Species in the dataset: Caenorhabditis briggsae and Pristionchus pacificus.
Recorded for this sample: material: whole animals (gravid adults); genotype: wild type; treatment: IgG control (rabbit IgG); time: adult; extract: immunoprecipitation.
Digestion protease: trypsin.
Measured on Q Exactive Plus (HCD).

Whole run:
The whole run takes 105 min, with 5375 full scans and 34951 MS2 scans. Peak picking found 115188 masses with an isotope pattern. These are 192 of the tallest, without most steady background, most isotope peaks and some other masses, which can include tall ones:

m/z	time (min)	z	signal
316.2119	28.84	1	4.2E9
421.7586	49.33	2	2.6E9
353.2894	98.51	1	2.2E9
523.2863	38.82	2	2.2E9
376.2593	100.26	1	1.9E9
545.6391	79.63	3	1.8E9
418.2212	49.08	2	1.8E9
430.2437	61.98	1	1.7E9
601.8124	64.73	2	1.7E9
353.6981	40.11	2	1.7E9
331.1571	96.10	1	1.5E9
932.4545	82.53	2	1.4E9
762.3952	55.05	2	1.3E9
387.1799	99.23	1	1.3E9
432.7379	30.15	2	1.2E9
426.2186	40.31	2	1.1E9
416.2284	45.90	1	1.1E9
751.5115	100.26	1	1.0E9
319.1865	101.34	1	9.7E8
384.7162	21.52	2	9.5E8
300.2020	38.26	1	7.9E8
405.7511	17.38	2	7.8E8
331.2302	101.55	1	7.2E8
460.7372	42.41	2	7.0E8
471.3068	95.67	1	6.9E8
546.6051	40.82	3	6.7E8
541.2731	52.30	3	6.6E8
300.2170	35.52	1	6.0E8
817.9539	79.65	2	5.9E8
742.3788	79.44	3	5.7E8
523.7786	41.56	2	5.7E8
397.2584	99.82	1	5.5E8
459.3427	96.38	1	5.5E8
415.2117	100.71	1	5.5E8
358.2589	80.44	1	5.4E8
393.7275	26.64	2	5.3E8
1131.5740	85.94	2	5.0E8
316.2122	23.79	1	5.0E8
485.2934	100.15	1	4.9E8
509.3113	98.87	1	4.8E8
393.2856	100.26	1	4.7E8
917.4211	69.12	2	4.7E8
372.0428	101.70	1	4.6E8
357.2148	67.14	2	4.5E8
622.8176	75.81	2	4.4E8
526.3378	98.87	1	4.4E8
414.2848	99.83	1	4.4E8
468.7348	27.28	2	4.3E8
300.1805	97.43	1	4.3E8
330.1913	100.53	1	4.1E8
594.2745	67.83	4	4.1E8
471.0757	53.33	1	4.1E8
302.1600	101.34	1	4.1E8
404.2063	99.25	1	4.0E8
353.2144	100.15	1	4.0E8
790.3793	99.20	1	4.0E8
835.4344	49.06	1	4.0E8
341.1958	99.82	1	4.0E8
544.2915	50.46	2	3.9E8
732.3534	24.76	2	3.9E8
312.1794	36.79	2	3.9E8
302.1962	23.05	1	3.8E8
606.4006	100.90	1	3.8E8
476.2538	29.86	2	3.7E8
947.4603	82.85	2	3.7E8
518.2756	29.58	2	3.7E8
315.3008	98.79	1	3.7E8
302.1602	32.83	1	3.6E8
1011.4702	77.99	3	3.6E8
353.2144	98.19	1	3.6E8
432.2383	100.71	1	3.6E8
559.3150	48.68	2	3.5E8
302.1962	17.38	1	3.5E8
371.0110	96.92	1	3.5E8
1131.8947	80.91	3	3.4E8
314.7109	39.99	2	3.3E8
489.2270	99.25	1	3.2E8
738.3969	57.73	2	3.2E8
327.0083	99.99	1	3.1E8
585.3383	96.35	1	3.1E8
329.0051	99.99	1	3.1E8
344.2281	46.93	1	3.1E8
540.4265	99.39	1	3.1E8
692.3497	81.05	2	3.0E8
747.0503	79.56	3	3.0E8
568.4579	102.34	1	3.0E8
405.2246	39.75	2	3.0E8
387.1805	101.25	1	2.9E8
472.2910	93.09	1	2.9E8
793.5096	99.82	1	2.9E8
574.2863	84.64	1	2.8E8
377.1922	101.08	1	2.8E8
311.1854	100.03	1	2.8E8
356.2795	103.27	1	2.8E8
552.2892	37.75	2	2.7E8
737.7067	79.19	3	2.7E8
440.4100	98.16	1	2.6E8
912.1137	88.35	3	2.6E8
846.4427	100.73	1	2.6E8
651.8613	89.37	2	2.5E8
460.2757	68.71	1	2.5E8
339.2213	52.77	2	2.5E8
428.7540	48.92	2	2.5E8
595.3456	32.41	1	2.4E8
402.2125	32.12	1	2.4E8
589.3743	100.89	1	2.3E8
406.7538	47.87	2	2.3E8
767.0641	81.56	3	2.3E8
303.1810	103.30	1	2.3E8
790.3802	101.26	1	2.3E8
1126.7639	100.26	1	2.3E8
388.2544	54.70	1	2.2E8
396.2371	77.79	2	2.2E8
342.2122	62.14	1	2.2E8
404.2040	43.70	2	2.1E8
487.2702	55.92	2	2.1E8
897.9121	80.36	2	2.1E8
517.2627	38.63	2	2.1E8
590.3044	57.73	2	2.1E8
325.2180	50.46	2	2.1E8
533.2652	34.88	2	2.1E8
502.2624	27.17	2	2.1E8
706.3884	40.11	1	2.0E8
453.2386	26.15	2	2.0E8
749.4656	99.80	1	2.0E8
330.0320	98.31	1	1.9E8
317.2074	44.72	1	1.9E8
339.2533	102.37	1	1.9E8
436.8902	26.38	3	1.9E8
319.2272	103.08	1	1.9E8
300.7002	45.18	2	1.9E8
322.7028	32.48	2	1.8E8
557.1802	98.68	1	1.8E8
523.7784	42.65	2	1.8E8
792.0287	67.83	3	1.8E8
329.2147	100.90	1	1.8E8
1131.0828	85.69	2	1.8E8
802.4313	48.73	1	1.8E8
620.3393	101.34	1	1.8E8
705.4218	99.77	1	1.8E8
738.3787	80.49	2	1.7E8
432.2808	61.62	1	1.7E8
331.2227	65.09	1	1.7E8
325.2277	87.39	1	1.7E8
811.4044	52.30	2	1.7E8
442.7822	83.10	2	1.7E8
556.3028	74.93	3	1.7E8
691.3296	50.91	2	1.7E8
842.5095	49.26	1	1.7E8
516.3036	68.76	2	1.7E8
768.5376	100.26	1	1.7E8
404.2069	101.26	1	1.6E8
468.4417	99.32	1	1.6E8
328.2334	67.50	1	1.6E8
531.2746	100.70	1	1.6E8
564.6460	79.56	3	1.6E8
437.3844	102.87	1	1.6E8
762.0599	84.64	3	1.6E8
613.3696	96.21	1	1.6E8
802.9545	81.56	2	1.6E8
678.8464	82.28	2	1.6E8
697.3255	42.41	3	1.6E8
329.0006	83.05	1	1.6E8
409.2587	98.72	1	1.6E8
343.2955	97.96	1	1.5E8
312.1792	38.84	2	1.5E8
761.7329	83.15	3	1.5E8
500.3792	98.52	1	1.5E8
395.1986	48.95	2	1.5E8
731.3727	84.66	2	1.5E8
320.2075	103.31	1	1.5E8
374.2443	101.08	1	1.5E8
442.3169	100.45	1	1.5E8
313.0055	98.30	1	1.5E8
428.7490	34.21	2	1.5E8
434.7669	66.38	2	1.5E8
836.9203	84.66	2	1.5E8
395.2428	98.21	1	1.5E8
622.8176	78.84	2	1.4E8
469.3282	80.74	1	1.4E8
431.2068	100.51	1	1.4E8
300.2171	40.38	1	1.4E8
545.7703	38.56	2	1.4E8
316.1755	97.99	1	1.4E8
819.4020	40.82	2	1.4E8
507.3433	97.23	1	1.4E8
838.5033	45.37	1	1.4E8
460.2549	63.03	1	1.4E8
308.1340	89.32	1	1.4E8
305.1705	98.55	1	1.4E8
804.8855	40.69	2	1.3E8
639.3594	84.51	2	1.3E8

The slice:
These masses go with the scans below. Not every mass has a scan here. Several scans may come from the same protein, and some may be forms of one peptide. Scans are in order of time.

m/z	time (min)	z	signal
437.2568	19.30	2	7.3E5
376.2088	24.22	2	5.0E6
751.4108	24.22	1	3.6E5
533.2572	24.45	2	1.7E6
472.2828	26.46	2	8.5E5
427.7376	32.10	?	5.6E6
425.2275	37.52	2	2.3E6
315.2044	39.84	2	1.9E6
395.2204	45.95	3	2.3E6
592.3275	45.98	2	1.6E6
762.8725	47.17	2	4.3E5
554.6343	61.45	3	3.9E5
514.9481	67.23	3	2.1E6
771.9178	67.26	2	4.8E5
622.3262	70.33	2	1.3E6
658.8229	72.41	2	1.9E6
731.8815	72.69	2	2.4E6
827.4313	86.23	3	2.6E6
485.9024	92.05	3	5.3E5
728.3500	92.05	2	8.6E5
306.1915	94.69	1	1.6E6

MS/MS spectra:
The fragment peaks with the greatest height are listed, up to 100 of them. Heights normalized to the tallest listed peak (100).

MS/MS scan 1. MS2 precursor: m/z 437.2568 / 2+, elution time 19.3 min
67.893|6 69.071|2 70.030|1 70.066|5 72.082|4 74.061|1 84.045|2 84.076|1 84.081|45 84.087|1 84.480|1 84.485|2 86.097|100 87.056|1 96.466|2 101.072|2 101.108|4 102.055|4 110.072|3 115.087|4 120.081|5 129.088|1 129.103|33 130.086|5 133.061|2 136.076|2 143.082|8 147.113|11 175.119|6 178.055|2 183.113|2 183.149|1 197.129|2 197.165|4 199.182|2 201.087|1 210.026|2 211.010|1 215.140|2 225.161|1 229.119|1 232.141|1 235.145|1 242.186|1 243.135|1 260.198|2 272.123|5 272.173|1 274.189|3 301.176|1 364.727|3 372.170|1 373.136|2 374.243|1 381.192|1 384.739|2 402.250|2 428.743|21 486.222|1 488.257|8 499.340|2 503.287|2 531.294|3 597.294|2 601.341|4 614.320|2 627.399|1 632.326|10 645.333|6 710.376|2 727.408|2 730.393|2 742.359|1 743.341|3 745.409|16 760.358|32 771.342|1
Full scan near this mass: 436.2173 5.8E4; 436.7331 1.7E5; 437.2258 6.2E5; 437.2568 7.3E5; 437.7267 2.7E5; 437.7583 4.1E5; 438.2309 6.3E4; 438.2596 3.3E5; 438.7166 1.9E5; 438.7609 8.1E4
Annotated peaks: y1 147.113, y2 260.198, y3 374.243, y4 503.287, y5 632.326, y6 745.409, b2 242.186, b5 614.320, b6 727.408, y1-H2O 129.103, y1-NH3 130.086, y4-H2O^2+ 243.135, b2-NH3 225.161, b5-NH3 597.294, b6-NH3 710.376, a1 101.108, p-NH3^2+ 428.743, int. EEN 373.136, int. LEEN 486.222, imm E-H2O 84.045, imm K-NH3 84.081, imm L/I 86.097, imm N 87.056, imm E 102.055
Candidates, best first:
1. KLEENIK (0.98)
From: Aconitate hydratase, mitochondrial (WBGene00097679, A0A454XLQ6, Pristionchus pacificus)

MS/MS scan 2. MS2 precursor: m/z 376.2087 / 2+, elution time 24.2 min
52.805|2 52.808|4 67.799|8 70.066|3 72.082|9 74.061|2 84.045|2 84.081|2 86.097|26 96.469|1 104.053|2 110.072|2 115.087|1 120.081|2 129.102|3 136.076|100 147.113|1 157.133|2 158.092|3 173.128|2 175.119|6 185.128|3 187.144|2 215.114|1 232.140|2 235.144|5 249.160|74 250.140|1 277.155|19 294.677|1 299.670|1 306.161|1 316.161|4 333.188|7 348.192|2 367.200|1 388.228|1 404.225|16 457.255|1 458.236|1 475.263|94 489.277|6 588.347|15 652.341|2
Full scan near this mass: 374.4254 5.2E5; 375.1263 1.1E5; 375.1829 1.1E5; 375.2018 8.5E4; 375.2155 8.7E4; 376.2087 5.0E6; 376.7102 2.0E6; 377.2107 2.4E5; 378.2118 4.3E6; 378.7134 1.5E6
Annotated peaks: y1 175.119, y2 232.140, y3 333.188, y4 404.225, y5 475.263, y6 588.347, y6^2+ 294.677, b2 277.155, b3 348.192, y1-NH3 158.092, y2-NH3 215.114, y3-NH3 316.161, y5-H2O 457.255, y5-NH3 458.236, a2 249.160, p-H2O^2+ 367.200, int. LA-CO 157.133, int. LA 185.128, imm T 74.061, imm L/I 86.097, imm Y 136.076
Candidates, best first:
1. YLAATGR (0.99)
From: Aconitate hydratase, mitochondrial (WBGene00097679, A0A454XLQ6, Pristionchus pacificus)

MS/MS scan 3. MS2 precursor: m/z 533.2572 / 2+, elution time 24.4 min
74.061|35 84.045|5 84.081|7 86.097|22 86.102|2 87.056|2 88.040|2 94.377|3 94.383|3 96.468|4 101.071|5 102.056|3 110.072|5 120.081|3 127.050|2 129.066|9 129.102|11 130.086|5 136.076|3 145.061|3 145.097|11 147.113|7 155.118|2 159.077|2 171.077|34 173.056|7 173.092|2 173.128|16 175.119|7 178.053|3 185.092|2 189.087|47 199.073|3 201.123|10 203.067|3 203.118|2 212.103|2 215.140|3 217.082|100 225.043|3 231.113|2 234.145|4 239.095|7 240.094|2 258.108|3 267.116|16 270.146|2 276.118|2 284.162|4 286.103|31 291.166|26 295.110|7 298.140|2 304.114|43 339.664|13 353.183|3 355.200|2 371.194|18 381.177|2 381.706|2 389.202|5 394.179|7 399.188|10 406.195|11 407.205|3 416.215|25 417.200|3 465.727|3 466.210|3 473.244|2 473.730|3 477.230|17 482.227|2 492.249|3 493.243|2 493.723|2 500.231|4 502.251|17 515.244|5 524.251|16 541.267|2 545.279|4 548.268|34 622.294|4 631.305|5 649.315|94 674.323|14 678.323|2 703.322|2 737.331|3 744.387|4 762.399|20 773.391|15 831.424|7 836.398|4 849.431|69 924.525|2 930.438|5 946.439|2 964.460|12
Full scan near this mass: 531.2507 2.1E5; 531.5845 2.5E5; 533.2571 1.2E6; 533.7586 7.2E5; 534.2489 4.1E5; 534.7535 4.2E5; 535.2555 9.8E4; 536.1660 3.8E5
Annotated peaks: y1 147.113, y2 234.145, y3 291.166, y4 406.195, y5 477.230, y6 548.268, y7 649.315, y8 762.399, y8^2+ 381.706, y9 849.431, y10 964.460, b2 217.082, b3 304.114, b4 417.200, y1-H2O 129.102, y1-NH3 130.086, y7-H2O 631.305, y8-H2O 744.387, y9-H2O 831.424, y9-H2O^2+ 416.215, y10-H2O^2+ 473.730, b2-H2O 199.073, b3-H2O 286.103, b4-H2O 399.188, b5-H2O 500.231, a1 74.061, a2 189.087, a3 276.118, a4 389.202, p-H2O^2+ 524.251, int. GS-H2O 127.050, int. GS 145.061, int. TA-CO 145.097, int. DG 173.056, int. TA 173.092, int. SL-CO 173.128, int. SL 201.123, int. DS 203.067, int. LT 215.140, int. AAD 258.108, imm K-NH3 84.081, imm L/I 86.097, imm D 88.040
Candidates, best first:
1. TDSLTAADGSK (0.99)
From: Aconitate hydratase, mitochondrial (WBGene00097679, A0A454XLQ6, Pristionchus pacificus)
Further peaks fit a co-eluting peptide: M(ox)FVENQQR (2+, m/z 534.25): y1 175.119, b2 295.110, b3 394.179, y4 545.279, y5 674.323, y6 773.391

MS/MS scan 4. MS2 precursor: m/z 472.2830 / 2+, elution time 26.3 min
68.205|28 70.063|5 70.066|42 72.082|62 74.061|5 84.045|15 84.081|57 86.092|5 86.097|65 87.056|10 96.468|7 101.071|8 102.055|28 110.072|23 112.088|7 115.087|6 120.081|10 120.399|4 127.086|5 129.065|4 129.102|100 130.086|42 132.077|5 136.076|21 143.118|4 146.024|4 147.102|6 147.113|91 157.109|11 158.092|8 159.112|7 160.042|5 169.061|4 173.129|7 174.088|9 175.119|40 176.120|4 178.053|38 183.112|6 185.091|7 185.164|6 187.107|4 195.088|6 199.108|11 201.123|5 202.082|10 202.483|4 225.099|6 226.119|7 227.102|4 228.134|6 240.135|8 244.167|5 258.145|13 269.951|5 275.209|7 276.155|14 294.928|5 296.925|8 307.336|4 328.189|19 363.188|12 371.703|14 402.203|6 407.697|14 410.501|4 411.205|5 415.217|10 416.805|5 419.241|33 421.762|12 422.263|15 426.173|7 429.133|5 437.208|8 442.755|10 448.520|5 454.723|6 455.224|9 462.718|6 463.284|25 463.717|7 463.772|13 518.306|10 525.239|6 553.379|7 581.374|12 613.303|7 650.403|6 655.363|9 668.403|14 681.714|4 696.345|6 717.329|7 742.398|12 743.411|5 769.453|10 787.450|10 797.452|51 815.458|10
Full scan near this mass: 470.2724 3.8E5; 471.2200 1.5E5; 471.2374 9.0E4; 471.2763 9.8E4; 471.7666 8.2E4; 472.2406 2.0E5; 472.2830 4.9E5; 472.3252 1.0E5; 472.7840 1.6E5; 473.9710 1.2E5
Annotated peaks: y1 147.113, y2 276.155, y3 363.188, y7 787.450, b5 581.374, b6 668.403, b7 797.452, y1-H2O 129.102, y1-NH3 130.086, y2-H2O 258.145, y7-H2O 769.453, b6-H2O 650.403, a5 553.379, p-H2O^2+ 463.284, p-NH3^2+ 463.772, imm P 70.066, imm T 74.061, imm E-H2O 84.045, imm K-NH3 84.081, imm L/I 86.097, imm E 102.055, imm R-NH3 112.088
Candidates, best first:
1. RPLTLSEK (0.25)
2. other (0.75)
From: Aconitate hydratase, mitochondrial (WBGene00097679, A0A454XLQ6, Pristionchus pacificus), if the peptide is right

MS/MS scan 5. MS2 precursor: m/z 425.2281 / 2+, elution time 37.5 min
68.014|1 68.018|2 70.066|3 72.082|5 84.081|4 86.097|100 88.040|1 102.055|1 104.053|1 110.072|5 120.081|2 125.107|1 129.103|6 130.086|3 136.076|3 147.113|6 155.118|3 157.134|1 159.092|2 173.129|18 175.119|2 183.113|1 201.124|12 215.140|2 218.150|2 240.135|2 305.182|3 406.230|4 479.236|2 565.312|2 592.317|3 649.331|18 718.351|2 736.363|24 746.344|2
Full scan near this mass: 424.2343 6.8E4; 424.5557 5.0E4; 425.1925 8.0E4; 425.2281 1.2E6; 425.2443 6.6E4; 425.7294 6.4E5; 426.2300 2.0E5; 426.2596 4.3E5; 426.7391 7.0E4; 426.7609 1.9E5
Annotated peaks: y1 147.113, y2 218.150, y3 305.182, y4 406.230, y6 649.331, y7 736.363, b2 201.124, y1-H2O 129.103, y1-NH3 130.086, y7-H2O 718.351, b2-H2O 183.113, b3-H2O 240.135, a2 173.129, imm K-NH3 84.081, imm L/I 86.097, imm W 159.092
Candidates, best first:
1. LSGWTSAK (0.99)
From: Aconitate hydratase, mitochondrial (WBGene00097679, A0A454XLQ6, Pristionchus pacificus)

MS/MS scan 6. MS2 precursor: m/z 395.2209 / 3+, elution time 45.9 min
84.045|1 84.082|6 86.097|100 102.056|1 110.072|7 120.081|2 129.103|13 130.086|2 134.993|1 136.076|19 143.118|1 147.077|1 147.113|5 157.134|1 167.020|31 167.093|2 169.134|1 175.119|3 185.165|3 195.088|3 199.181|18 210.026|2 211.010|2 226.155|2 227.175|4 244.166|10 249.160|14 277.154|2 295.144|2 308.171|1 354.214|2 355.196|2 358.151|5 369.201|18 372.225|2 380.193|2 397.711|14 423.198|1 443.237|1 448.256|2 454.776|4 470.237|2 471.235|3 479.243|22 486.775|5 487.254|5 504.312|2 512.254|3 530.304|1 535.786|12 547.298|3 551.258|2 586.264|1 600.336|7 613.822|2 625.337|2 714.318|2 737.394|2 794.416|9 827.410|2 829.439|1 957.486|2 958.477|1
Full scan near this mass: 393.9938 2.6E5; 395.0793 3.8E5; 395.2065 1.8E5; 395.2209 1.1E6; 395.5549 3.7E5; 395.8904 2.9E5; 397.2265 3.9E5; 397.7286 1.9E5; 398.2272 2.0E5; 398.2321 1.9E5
Annotated peaks: y1 147.113, y2 244.166, y3 372.225, y4 487.254, y5 600.336, y6 737.394, y6^2+ 369.201, y7 794.416, y7^2+ 397.711, y8 957.486, y8^2+ 479.243, y9^2+ 535.786, b2 227.175, y1-H2O 129.103, y1-NH3 130.086, y2-H2O 226.155, y3-H2O 354.214, y3-NH3 355.196, y8-H2O^2+ 470.237, a2 199.181, int. GH-CO 167.093, int. GH 195.088, int. LY-CO 249.160, int. LY 277.154, int. GHL 308.171, int. YGH 358.151, int. GHLD 423.198, int. LYGH 471.235, imm Q-NH3 84.045, imm K-NH3 84.082, imm L/I 86.097, imm H 110.072, imm Y 136.076
Candidates, best first:
1. ILYGHLDQPK (0.99)
From: Aconitate hydratase, mitochondrial (WBGene00097679, A0A454XLQ6, Pristionchus pacificus)

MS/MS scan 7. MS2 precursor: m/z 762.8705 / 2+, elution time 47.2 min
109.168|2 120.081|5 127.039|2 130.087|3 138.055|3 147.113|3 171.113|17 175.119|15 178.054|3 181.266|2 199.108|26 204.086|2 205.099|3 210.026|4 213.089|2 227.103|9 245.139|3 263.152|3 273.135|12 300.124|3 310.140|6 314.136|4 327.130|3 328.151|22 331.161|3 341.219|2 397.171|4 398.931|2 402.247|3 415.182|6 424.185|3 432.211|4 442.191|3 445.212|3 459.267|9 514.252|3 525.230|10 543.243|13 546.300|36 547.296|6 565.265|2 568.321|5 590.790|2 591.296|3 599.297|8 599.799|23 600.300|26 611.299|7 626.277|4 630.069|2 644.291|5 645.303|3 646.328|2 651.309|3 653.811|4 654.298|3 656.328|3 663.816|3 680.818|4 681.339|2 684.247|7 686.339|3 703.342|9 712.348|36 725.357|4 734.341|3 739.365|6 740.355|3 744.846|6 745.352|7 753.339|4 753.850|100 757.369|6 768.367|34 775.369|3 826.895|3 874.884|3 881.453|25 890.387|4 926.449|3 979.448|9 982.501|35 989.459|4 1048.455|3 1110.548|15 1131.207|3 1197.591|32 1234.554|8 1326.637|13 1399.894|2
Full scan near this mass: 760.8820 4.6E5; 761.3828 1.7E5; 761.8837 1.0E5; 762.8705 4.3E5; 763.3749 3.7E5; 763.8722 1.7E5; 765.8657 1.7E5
Annotated peaks: nothing assigned
Candidates, best first: unidentified

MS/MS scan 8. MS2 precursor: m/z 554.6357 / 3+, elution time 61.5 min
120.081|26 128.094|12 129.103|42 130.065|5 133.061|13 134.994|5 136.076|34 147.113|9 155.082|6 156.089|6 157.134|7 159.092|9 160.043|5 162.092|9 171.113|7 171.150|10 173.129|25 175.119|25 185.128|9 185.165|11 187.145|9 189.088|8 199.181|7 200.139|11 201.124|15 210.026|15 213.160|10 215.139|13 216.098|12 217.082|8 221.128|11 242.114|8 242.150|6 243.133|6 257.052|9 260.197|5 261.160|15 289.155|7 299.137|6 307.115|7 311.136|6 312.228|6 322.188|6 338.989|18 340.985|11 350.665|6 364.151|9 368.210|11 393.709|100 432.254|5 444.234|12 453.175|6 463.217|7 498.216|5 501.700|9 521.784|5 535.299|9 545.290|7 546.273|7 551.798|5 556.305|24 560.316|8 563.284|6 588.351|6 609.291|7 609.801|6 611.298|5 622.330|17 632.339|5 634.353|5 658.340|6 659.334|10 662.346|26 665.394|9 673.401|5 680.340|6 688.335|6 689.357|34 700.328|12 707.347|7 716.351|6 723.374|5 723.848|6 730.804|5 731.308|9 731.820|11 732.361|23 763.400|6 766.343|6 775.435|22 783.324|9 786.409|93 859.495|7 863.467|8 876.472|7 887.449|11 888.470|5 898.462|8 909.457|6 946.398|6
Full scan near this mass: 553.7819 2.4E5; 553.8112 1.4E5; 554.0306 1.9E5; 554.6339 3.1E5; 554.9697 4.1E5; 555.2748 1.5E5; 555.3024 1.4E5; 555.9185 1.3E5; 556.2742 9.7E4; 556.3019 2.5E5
Annotated peaks: y1 175.119, y5 632.339, y6 689.357, y7 786.409, y7^2+ 393.709, y8 887.449, y8^2+ 444.234, b2 200.139, b5 563.284, b6 662.346, b7 775.435, b8 876.472, y13-NH3^2+ 723.374, a6 634.353, int. PGS 242.114, int. SEF 364.151, int. SEFV 463.217, imm F 120.081
Candidates, best first:
1. AKSEFVITPGSEQIR (0.95)
From: Aconitate hydratase, mitochondrial (WBGene00097679, A0A454XLQ6, Pristionchus pacificus)

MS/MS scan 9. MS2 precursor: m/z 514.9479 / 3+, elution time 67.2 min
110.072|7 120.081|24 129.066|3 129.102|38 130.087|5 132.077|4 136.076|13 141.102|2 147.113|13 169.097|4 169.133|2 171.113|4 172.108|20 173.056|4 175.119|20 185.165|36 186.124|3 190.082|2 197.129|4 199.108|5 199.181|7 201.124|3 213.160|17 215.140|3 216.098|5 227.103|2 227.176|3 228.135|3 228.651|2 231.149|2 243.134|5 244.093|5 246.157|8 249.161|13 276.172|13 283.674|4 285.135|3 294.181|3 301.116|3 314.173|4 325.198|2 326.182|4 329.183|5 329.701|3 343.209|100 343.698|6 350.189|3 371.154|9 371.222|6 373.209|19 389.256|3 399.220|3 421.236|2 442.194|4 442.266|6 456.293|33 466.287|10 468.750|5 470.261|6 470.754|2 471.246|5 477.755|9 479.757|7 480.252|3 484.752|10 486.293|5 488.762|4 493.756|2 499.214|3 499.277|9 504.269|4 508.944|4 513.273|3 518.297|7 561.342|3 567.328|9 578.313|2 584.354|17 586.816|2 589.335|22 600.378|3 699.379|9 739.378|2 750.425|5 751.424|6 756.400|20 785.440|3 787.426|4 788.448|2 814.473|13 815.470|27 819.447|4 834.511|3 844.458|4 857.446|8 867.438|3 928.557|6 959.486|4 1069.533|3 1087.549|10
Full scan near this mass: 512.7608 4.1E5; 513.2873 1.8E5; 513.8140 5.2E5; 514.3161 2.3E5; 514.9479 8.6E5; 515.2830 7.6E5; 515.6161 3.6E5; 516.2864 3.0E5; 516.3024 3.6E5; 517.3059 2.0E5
Annotated peaks: y1 175.119, y2 246.157, y3 343.209, y3^2+ 172.108, y4 456.293, y4^2+ 228.651, y5 584.354, y6 699.379, y6^2+ 350.189, y7 756.400, y8 857.446, y9^2+ 477.755, y10^2+ 513.273, b2 276.172, b3 389.256, b4 518.297, b5 589.335, b6^2+ 343.698, b8 844.458, b9 959.486, b10 1087.549, y3-H2O 325.198, y3-NH3 326.182, y5-NH3 567.328, y7-NH3 739.378, y9-H2O^2+ 468.750, y10-H2O^2+ 504.269, b3-H2O^2+ 186.124, b9-H2O^2+ 471.246, b10-H2O 1069.533, a5 561.342, p-H2O^3+ 508.944, int. AP-CO 141.102, int. AP 169.097, int. PT-CO 171.113, int. GD 173.056, int. PT 199.108, int. LE-CO 215.140, int. DQ-CO 216.098, int. LE 243.134, int. DQ 244.093, int. GDQ 301.116, int. LEA 314.173, int. PTGD 371.154, int. KLEA 442.266, int. PTGDQ 499.214, imm F 120.081
Candidates, best first:
1. FKLEAPTGDQLPAR (0.98)
From: Aconitate hydratase, mitochondrial (WBGene00097679, A0A454XLQ6, Pristionchus pacificus)

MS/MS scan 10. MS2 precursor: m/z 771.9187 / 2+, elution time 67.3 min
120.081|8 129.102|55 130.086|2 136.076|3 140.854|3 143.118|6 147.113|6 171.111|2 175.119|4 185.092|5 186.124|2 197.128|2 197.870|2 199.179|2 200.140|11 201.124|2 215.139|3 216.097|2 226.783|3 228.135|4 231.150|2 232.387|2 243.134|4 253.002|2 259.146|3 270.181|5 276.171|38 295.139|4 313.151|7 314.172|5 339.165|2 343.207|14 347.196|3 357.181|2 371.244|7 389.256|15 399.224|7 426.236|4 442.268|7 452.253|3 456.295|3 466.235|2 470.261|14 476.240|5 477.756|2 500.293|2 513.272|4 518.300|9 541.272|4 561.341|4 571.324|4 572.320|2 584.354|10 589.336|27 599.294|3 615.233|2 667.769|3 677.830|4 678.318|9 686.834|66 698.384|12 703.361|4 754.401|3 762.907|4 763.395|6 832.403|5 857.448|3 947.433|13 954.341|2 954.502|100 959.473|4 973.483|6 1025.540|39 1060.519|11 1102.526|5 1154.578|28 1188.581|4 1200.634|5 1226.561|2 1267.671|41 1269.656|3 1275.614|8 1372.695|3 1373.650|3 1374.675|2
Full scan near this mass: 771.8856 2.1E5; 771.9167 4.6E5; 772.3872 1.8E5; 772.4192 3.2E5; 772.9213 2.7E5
Same neutral mass as scan 9, at another charge and at about the same time. The peaks in common include scan 9's b9, y1, y3, y4, y5, y8, y9^2+ and y10^2+.
Annotated peaks: y1 175.119, y3 343.207, y4 456.295, y5 584.354, y8 857.448, y9 954.502, y9^2+ 477.756, y10 1025.540, y10^2+ 513.272, y11 1154.578, y12 1267.671, y13^2+ 698.384, b2 276.171, b3 389.256, b4 518.300, b5 589.336, b9 959.473, b11 1200.634, b2-NH3 259.146, b3-H2O 371.244, b4-H2O 500.293, b5-H2O 571.324, a5 561.341, p-H2O^2+ 762.907, p-NH3^2+ 763.395, int. LE-CO 215.139, int. LE 243.134, int. LEA 314.172, int. DQL 357.181, int. KLEA 442.268, imm F 120.081
Candidates, best first:
1. FKLEAPTGDQLPAR (0.99)
From: Aconitate hydratase, mitochondrial (WBGene00097679, A0A454XLQ6, Pristionchus pacificus)

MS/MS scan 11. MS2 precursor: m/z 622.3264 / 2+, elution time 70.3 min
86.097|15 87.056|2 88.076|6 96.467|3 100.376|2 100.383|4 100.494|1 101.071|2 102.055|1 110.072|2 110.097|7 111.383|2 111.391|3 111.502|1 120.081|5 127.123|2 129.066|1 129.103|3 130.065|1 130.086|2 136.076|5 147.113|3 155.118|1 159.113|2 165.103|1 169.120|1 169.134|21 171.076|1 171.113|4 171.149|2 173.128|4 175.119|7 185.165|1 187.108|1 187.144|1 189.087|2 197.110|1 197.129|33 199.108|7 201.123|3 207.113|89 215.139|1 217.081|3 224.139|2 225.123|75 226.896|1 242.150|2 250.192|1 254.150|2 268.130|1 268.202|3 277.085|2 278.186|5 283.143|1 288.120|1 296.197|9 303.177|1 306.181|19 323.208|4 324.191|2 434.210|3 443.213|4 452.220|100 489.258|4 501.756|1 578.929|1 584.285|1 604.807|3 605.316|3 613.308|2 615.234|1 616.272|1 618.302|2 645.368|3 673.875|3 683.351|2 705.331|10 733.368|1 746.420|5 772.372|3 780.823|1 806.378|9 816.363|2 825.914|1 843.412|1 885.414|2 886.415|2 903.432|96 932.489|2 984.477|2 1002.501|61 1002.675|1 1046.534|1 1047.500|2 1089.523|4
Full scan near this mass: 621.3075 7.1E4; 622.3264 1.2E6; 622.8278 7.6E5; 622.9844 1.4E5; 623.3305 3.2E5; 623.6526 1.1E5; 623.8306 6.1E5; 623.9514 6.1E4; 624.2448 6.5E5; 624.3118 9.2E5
Annotated peaks: nothing assigned
Candidates, best first: none found

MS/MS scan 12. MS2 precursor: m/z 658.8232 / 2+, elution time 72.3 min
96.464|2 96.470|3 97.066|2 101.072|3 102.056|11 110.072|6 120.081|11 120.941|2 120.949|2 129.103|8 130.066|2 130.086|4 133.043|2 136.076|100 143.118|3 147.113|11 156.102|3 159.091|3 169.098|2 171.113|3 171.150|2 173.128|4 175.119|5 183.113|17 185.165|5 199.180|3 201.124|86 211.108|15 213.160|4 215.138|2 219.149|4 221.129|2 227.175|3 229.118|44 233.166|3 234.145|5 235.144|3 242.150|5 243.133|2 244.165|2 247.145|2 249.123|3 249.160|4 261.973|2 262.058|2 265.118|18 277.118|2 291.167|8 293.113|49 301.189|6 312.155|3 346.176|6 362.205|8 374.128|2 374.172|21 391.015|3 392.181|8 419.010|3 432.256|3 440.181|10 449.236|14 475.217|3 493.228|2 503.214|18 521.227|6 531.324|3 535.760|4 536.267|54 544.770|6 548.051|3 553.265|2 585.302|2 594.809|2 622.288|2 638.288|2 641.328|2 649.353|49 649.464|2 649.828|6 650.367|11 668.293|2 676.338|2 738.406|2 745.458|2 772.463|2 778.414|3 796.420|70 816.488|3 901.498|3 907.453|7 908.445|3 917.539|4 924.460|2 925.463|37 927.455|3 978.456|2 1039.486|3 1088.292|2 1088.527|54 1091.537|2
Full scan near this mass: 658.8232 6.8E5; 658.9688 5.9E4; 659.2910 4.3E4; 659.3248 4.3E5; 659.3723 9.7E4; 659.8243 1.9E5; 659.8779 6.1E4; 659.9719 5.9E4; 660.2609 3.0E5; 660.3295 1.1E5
Annotated peaks: y1 147.113, y2 234.145, y3 291.167, y4 362.205, y5 449.236, y6 536.267, y7 649.353, y8 796.420, y9 925.463, y10 1088.527, y10^2+ 544.770, b2 229.118, b3 392.181, b4 521.227, b5 668.293, y1-H2O 129.103, y1-NH3 130.086, y8-H2O 778.414, y9-H2O 907.453, y9-NH3 908.445, y10-H2O^2+ 535.760, y11-H2O^2+ 585.302, b2-H2O 211.108, b3-H2O 374.172, b4-H2O 503.214, a1 102.056, a2 201.124, a4 493.228, int. EF-CO 249.123, int. YE-CO 265.118, int. EF 277.118, int. YE 293.113, int. YEF 440.181, int. YEFL 553.265, imm F 120.081, imm Y 136.076
Candidates, best first:
1. EVYEFLSSAGSK (0.99)
From: Aconitate hydratase, mitochondrial (WBGene00097679, A0A454XLQ6, Pristionchus pacificus)

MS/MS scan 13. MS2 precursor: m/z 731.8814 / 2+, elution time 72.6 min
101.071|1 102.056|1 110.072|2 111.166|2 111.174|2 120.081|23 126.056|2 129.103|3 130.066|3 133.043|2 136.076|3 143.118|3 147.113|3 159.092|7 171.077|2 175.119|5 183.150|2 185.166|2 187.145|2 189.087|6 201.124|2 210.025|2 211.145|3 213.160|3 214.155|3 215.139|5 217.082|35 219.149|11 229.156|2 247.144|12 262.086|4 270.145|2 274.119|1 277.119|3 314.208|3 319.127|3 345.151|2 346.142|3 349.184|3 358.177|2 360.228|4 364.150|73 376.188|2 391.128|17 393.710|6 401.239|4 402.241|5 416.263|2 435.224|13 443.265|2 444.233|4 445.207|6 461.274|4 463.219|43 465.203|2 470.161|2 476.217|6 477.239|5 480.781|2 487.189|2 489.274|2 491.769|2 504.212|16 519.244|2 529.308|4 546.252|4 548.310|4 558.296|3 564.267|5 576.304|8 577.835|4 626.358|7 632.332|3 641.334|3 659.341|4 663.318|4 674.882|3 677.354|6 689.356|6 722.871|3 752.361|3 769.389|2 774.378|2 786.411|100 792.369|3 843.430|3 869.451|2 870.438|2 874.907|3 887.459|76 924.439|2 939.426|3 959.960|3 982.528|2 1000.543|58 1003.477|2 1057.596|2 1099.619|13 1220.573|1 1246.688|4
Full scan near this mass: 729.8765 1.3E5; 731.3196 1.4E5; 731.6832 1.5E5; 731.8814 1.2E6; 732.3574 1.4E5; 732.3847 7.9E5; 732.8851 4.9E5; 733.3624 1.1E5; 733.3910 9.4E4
Against scan 8, this peptide measures about 199.14 Da lighter. The peaks in common include that scan's y1, y5, y6, y7, y7^2+, y8 and y8^2+. Shifted by that mass: that scan's b5 to 364.150 (b3 here), b6 to 463.219 (b4 here), b7 to 576.304 (b5 here).
Annotated peaks: y1 175.119, y3 416.263, y5 632.332, y6 689.356, y7 786.411, y7^2+ 393.710, y8 887.459, y8^2+ 444.233, y9 1000.543, y10 1099.619, y11 1246.688, b2 217.082, b3 364.150, b4 463.219, b5 576.304, b6 677.354, y7-NH3 769.389, y8-H2O 869.451, y8-NH3 870.438, y8-H2O^2+ 435.224, y9-H2O 982.528, y9-H2O^2+ 491.769, b3-H2O 346.142, b4-H2O 445.207, b5-H2O 558.296, b6-H2O 659.341, a2 189.087, a5 548.310, p-H2O^2+ 722.871, int. VI-CO 185.166, int. IT-CO 187.145, int. VI 213.160, int. IT 215.139, int. FV-CO 219.149, int. FV 247.144, int. EF 277.119, int. VIT 314.208, int. EFV-H2O 358.177, int. FVI 360.228, int. EFV 376.188, int. FVIT 461.274, int. EFVI 489.274, imm Q 101.071, imm E 102.056, imm F 120.081
Candidates, best first:
1. SEFVITPGSEQIR (0.99)
From: Aconitate hydratase, mitochondrial (WBGene00097679, A0A454XLQ6, Pristionchus pacificus)

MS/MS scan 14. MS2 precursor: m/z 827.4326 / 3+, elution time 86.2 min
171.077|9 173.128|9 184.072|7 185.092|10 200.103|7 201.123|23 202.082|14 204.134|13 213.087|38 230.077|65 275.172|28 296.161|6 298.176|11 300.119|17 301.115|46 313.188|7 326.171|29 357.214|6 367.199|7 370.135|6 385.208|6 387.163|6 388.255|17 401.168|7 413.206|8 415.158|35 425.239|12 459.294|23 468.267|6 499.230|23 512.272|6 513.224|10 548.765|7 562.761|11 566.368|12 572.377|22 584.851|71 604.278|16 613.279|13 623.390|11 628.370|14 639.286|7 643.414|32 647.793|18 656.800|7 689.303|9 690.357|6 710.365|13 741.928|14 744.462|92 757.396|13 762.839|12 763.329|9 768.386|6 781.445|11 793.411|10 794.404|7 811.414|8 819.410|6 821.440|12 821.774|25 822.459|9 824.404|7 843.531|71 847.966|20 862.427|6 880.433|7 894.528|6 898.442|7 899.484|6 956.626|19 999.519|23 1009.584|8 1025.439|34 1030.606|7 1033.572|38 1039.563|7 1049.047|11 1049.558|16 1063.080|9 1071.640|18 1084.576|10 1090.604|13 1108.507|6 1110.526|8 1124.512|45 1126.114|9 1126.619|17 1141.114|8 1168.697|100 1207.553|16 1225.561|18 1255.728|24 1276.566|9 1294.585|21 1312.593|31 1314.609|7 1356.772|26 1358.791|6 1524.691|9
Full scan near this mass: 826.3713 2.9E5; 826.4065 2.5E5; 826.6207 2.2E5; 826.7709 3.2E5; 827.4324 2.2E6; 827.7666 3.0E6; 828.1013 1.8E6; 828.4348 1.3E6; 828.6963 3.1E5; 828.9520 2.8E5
Annotated peaks: y2 204.134, y3 275.172, y4 388.255, y5 459.294, y6 572.377, y7 643.414, y8 744.462, y9 843.531, y11 1071.640, y12 1168.697, y12^2+ 584.851, y13 1255.728, y13^2+ 628.370, y14 1356.772, y21^2+ 1033.572, y23^2+ 1126.114, b2 230.077, b3 301.115, b4 415.158, b10 1025.439, b10^2+ 513.224, b11 1124.512, b11^2+ 562.761, b12 1225.561, b12^2+ 613.279, b13 1312.593, b13^2+ 656.800, b15^2+ 762.839, b12-H2O 1207.553, b12-H2O^2+ 604.278, b13-H2O 1294.585, b13-H2O^2+ 647.793, a2 202.082, a4 387.163, int. VT-CO 173.128, int. SP 185.092, int. VT 201.123, int. PD 213.087, int. SPD 300.119, int. AIAG 313.188, int. PDI 326.171, int. TALA 357.214, int. VTSP 385.208, int. TSPD 401.168, int. SPDI 413.206, int. PDIV 425.239, y23^2+ iso1 1126.619
Candidates, best first:
1. NDANPATHGFVTSPDIVTALAIAGK (0.99)
From: Aconitate hydratase, mitochondrial (WBGene00097679, A0A454XLQ6, Pristionchus pacificus)

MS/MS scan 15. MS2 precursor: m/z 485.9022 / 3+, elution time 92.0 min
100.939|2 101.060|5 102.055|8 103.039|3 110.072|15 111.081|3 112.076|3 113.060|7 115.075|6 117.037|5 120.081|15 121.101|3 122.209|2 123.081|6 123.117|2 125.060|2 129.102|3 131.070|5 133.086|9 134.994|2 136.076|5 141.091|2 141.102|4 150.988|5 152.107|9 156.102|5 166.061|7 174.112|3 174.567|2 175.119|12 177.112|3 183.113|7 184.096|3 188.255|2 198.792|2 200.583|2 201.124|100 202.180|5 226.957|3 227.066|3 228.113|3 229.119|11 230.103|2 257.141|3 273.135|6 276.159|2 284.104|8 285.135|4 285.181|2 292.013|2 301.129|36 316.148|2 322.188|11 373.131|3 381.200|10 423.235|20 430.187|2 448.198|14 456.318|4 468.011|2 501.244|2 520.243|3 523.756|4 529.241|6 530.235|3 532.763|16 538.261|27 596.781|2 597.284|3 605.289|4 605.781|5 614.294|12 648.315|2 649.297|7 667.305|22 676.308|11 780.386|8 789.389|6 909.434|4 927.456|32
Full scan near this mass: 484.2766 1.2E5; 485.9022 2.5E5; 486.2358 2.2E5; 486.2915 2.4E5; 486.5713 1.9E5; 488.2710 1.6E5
Annotated peaks: y1 175.119, y2 322.188, y3 423.235, y4 538.261, y5 667.305, y6 780.386, y7 927.456, y8^2+ 532.763, y9^2+ 614.294, b2 229.119, b4 529.241, b5 676.308, b6 789.389, y5-H2O 649.297, y8-H2O^2+ 523.756, y9-H2O^2+ 605.289, y9-NH3^2+ 605.781, a2 201.124, a4 501.244, a5 648.315, int. HF-CO 257.141, int. YH-CO 273.135, int. HF 285.135, int. YH 301.129, int. YHF 448.198, imm E 102.055, imm H 110.072, imm F 120.081, imm Y 136.076
Candidates, best first:
1. DLYHFIEDTFR (0.99)
From: Aexr-3 (WBGene00118261, A0A2A6CZR8, Pristionchus pacificus)

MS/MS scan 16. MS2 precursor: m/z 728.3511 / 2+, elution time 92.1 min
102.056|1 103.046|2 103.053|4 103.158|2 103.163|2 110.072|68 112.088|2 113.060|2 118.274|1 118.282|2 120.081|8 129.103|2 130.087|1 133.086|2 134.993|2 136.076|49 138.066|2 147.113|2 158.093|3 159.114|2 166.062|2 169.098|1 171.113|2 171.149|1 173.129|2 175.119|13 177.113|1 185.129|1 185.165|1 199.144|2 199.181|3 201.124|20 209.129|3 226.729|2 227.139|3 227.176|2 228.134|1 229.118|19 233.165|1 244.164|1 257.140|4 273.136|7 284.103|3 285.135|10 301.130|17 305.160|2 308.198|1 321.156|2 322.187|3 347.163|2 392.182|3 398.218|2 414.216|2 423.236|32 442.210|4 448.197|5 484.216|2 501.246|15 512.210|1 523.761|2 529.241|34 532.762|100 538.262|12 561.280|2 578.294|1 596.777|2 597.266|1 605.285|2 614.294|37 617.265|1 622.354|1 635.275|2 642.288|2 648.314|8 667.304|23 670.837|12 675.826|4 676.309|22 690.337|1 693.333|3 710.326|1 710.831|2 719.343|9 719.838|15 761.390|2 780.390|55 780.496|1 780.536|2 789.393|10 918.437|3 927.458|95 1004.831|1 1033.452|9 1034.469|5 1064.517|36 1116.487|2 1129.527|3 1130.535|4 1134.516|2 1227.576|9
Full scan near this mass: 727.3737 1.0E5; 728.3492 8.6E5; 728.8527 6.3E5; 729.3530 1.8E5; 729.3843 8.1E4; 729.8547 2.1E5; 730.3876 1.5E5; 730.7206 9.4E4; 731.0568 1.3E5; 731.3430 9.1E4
Same neutral mass as scan 15, at another charge and at about the same time. Shared peaks include scan 15's y2, y3, y4, y5, y6, y7, y8^2+ and y9^2+.
Annotated peaks: y1 175.119, y2 322.187, y3 423.236, y4 538.262, y5 667.304, y6 780.390, y7 927.458, y8 1064.517, y8^2+ 532.762, y9 1227.576, y9^2+ 614.294, y10^2+ 670.837, b2 229.118, b3 392.182, b4 529.241, b5 676.309, b6 789.393, b7 918.437, b9 1134.516, y1-NH3 158.093, y2-NH3 305.160, y8-H2O^2+ 523.761, y9-H2O^2+ 605.285, a2 201.124, a4 501.246, a5 648.314, p-H2O^2+ 719.343, p-NH3^2+ 719.838, int. HF-CO 257.140, int. YH-CO 273.136, int. HF 285.135, int. YH 301.130, int. HFI 398.218, int. LYH 414.216, int. YHF 448.197, int. LYHF 561.280, imm E 102.056, imm H 110.072, imm R-NH3 112.088, imm F 120.081, imm Y 136.076
Candidates, best first:
1. DLYHFIEDTFR (0.99)
From: Aexr-3 (WBGene00118261, A0A2A6CZR8, Pristionchus pacificus)

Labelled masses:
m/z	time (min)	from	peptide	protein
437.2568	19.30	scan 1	KLEENIK	Aconitate hydratase, mitochondrial (A0A454XLQ6)
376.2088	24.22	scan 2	YLAATGR	Aconitate hydratase, mitochondrial (A0A454XLQ6)
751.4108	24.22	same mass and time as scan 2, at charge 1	YLAATGR	Aconitate hydratase, mitochondrial (A0A454XLQ6)
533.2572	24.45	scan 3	TDSLTAADGSK	Aconitate hydratase, mitochondrial (A0A454XLQ6)
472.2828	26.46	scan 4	RPLTLSEK (only a guess)	Aconitate hydratase, mitochondrial (A0A454XLQ6), if the peptide is right
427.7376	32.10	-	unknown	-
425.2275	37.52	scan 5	LSGWTSAK	Aconitate hydratase, mitochondrial (A0A454XLQ6)
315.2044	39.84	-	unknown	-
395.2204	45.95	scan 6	ILYGHLDQPK	Aconitate hydratase, mitochondrial (A0A454XLQ6)
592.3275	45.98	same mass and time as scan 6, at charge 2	ILYGHLDQPK	Aconitate hydratase, mitochondrial (A0A454XLQ6)
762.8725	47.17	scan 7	unknown	-
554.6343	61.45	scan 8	AKSEFVITPGSEQIR	Aconitate hydratase, mitochondrial (A0A454XLQ6)
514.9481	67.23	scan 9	FKLEAPTGDQLPAR	Aconitate hydratase, mitochondrial (A0A454XLQ6)
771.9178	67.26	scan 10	FKLEAPTGDQLPAR	Aconitate hydratase, mitochondrial (A0A454XLQ6)
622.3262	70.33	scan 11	unknown	-
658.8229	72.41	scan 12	EVYEFLSSAGSK	Aconitate hydratase, mitochondrial (A0A454XLQ6)
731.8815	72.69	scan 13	SEFVITPGSEQIR	Aconitate hydratase, mitochondrial (A0A454XLQ6)
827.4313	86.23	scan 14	NDANPATHGFVTSPDIVTALAIAGK	Aconitate hydratase, mitochondrial (A0A454XLQ6)
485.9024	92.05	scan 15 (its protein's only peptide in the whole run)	DLYHFIEDTFR	Aexr-3 (A0A2A6CZR8) (rests on one peptide)
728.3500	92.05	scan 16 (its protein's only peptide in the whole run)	DLYHFIEDTFR	Aexr-3 (A0A2A6CZR8) (rests on one peptide)
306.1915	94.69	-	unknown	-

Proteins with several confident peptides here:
- Scans 1, 2, 3, 5, 6, 8, 9, 10, 12, 13 and 14: 10 peptides of Aconitate hydratase, mitochondrial (WBGene00097679, A0A454XLQ6, Pristionchus pacificus). These scans cover residues 43-49, 65-74, 145-156, 234-241, 302-308, 406-420, 476-500 and 507-531 of its 776 residues. Scan 4 may belong here too.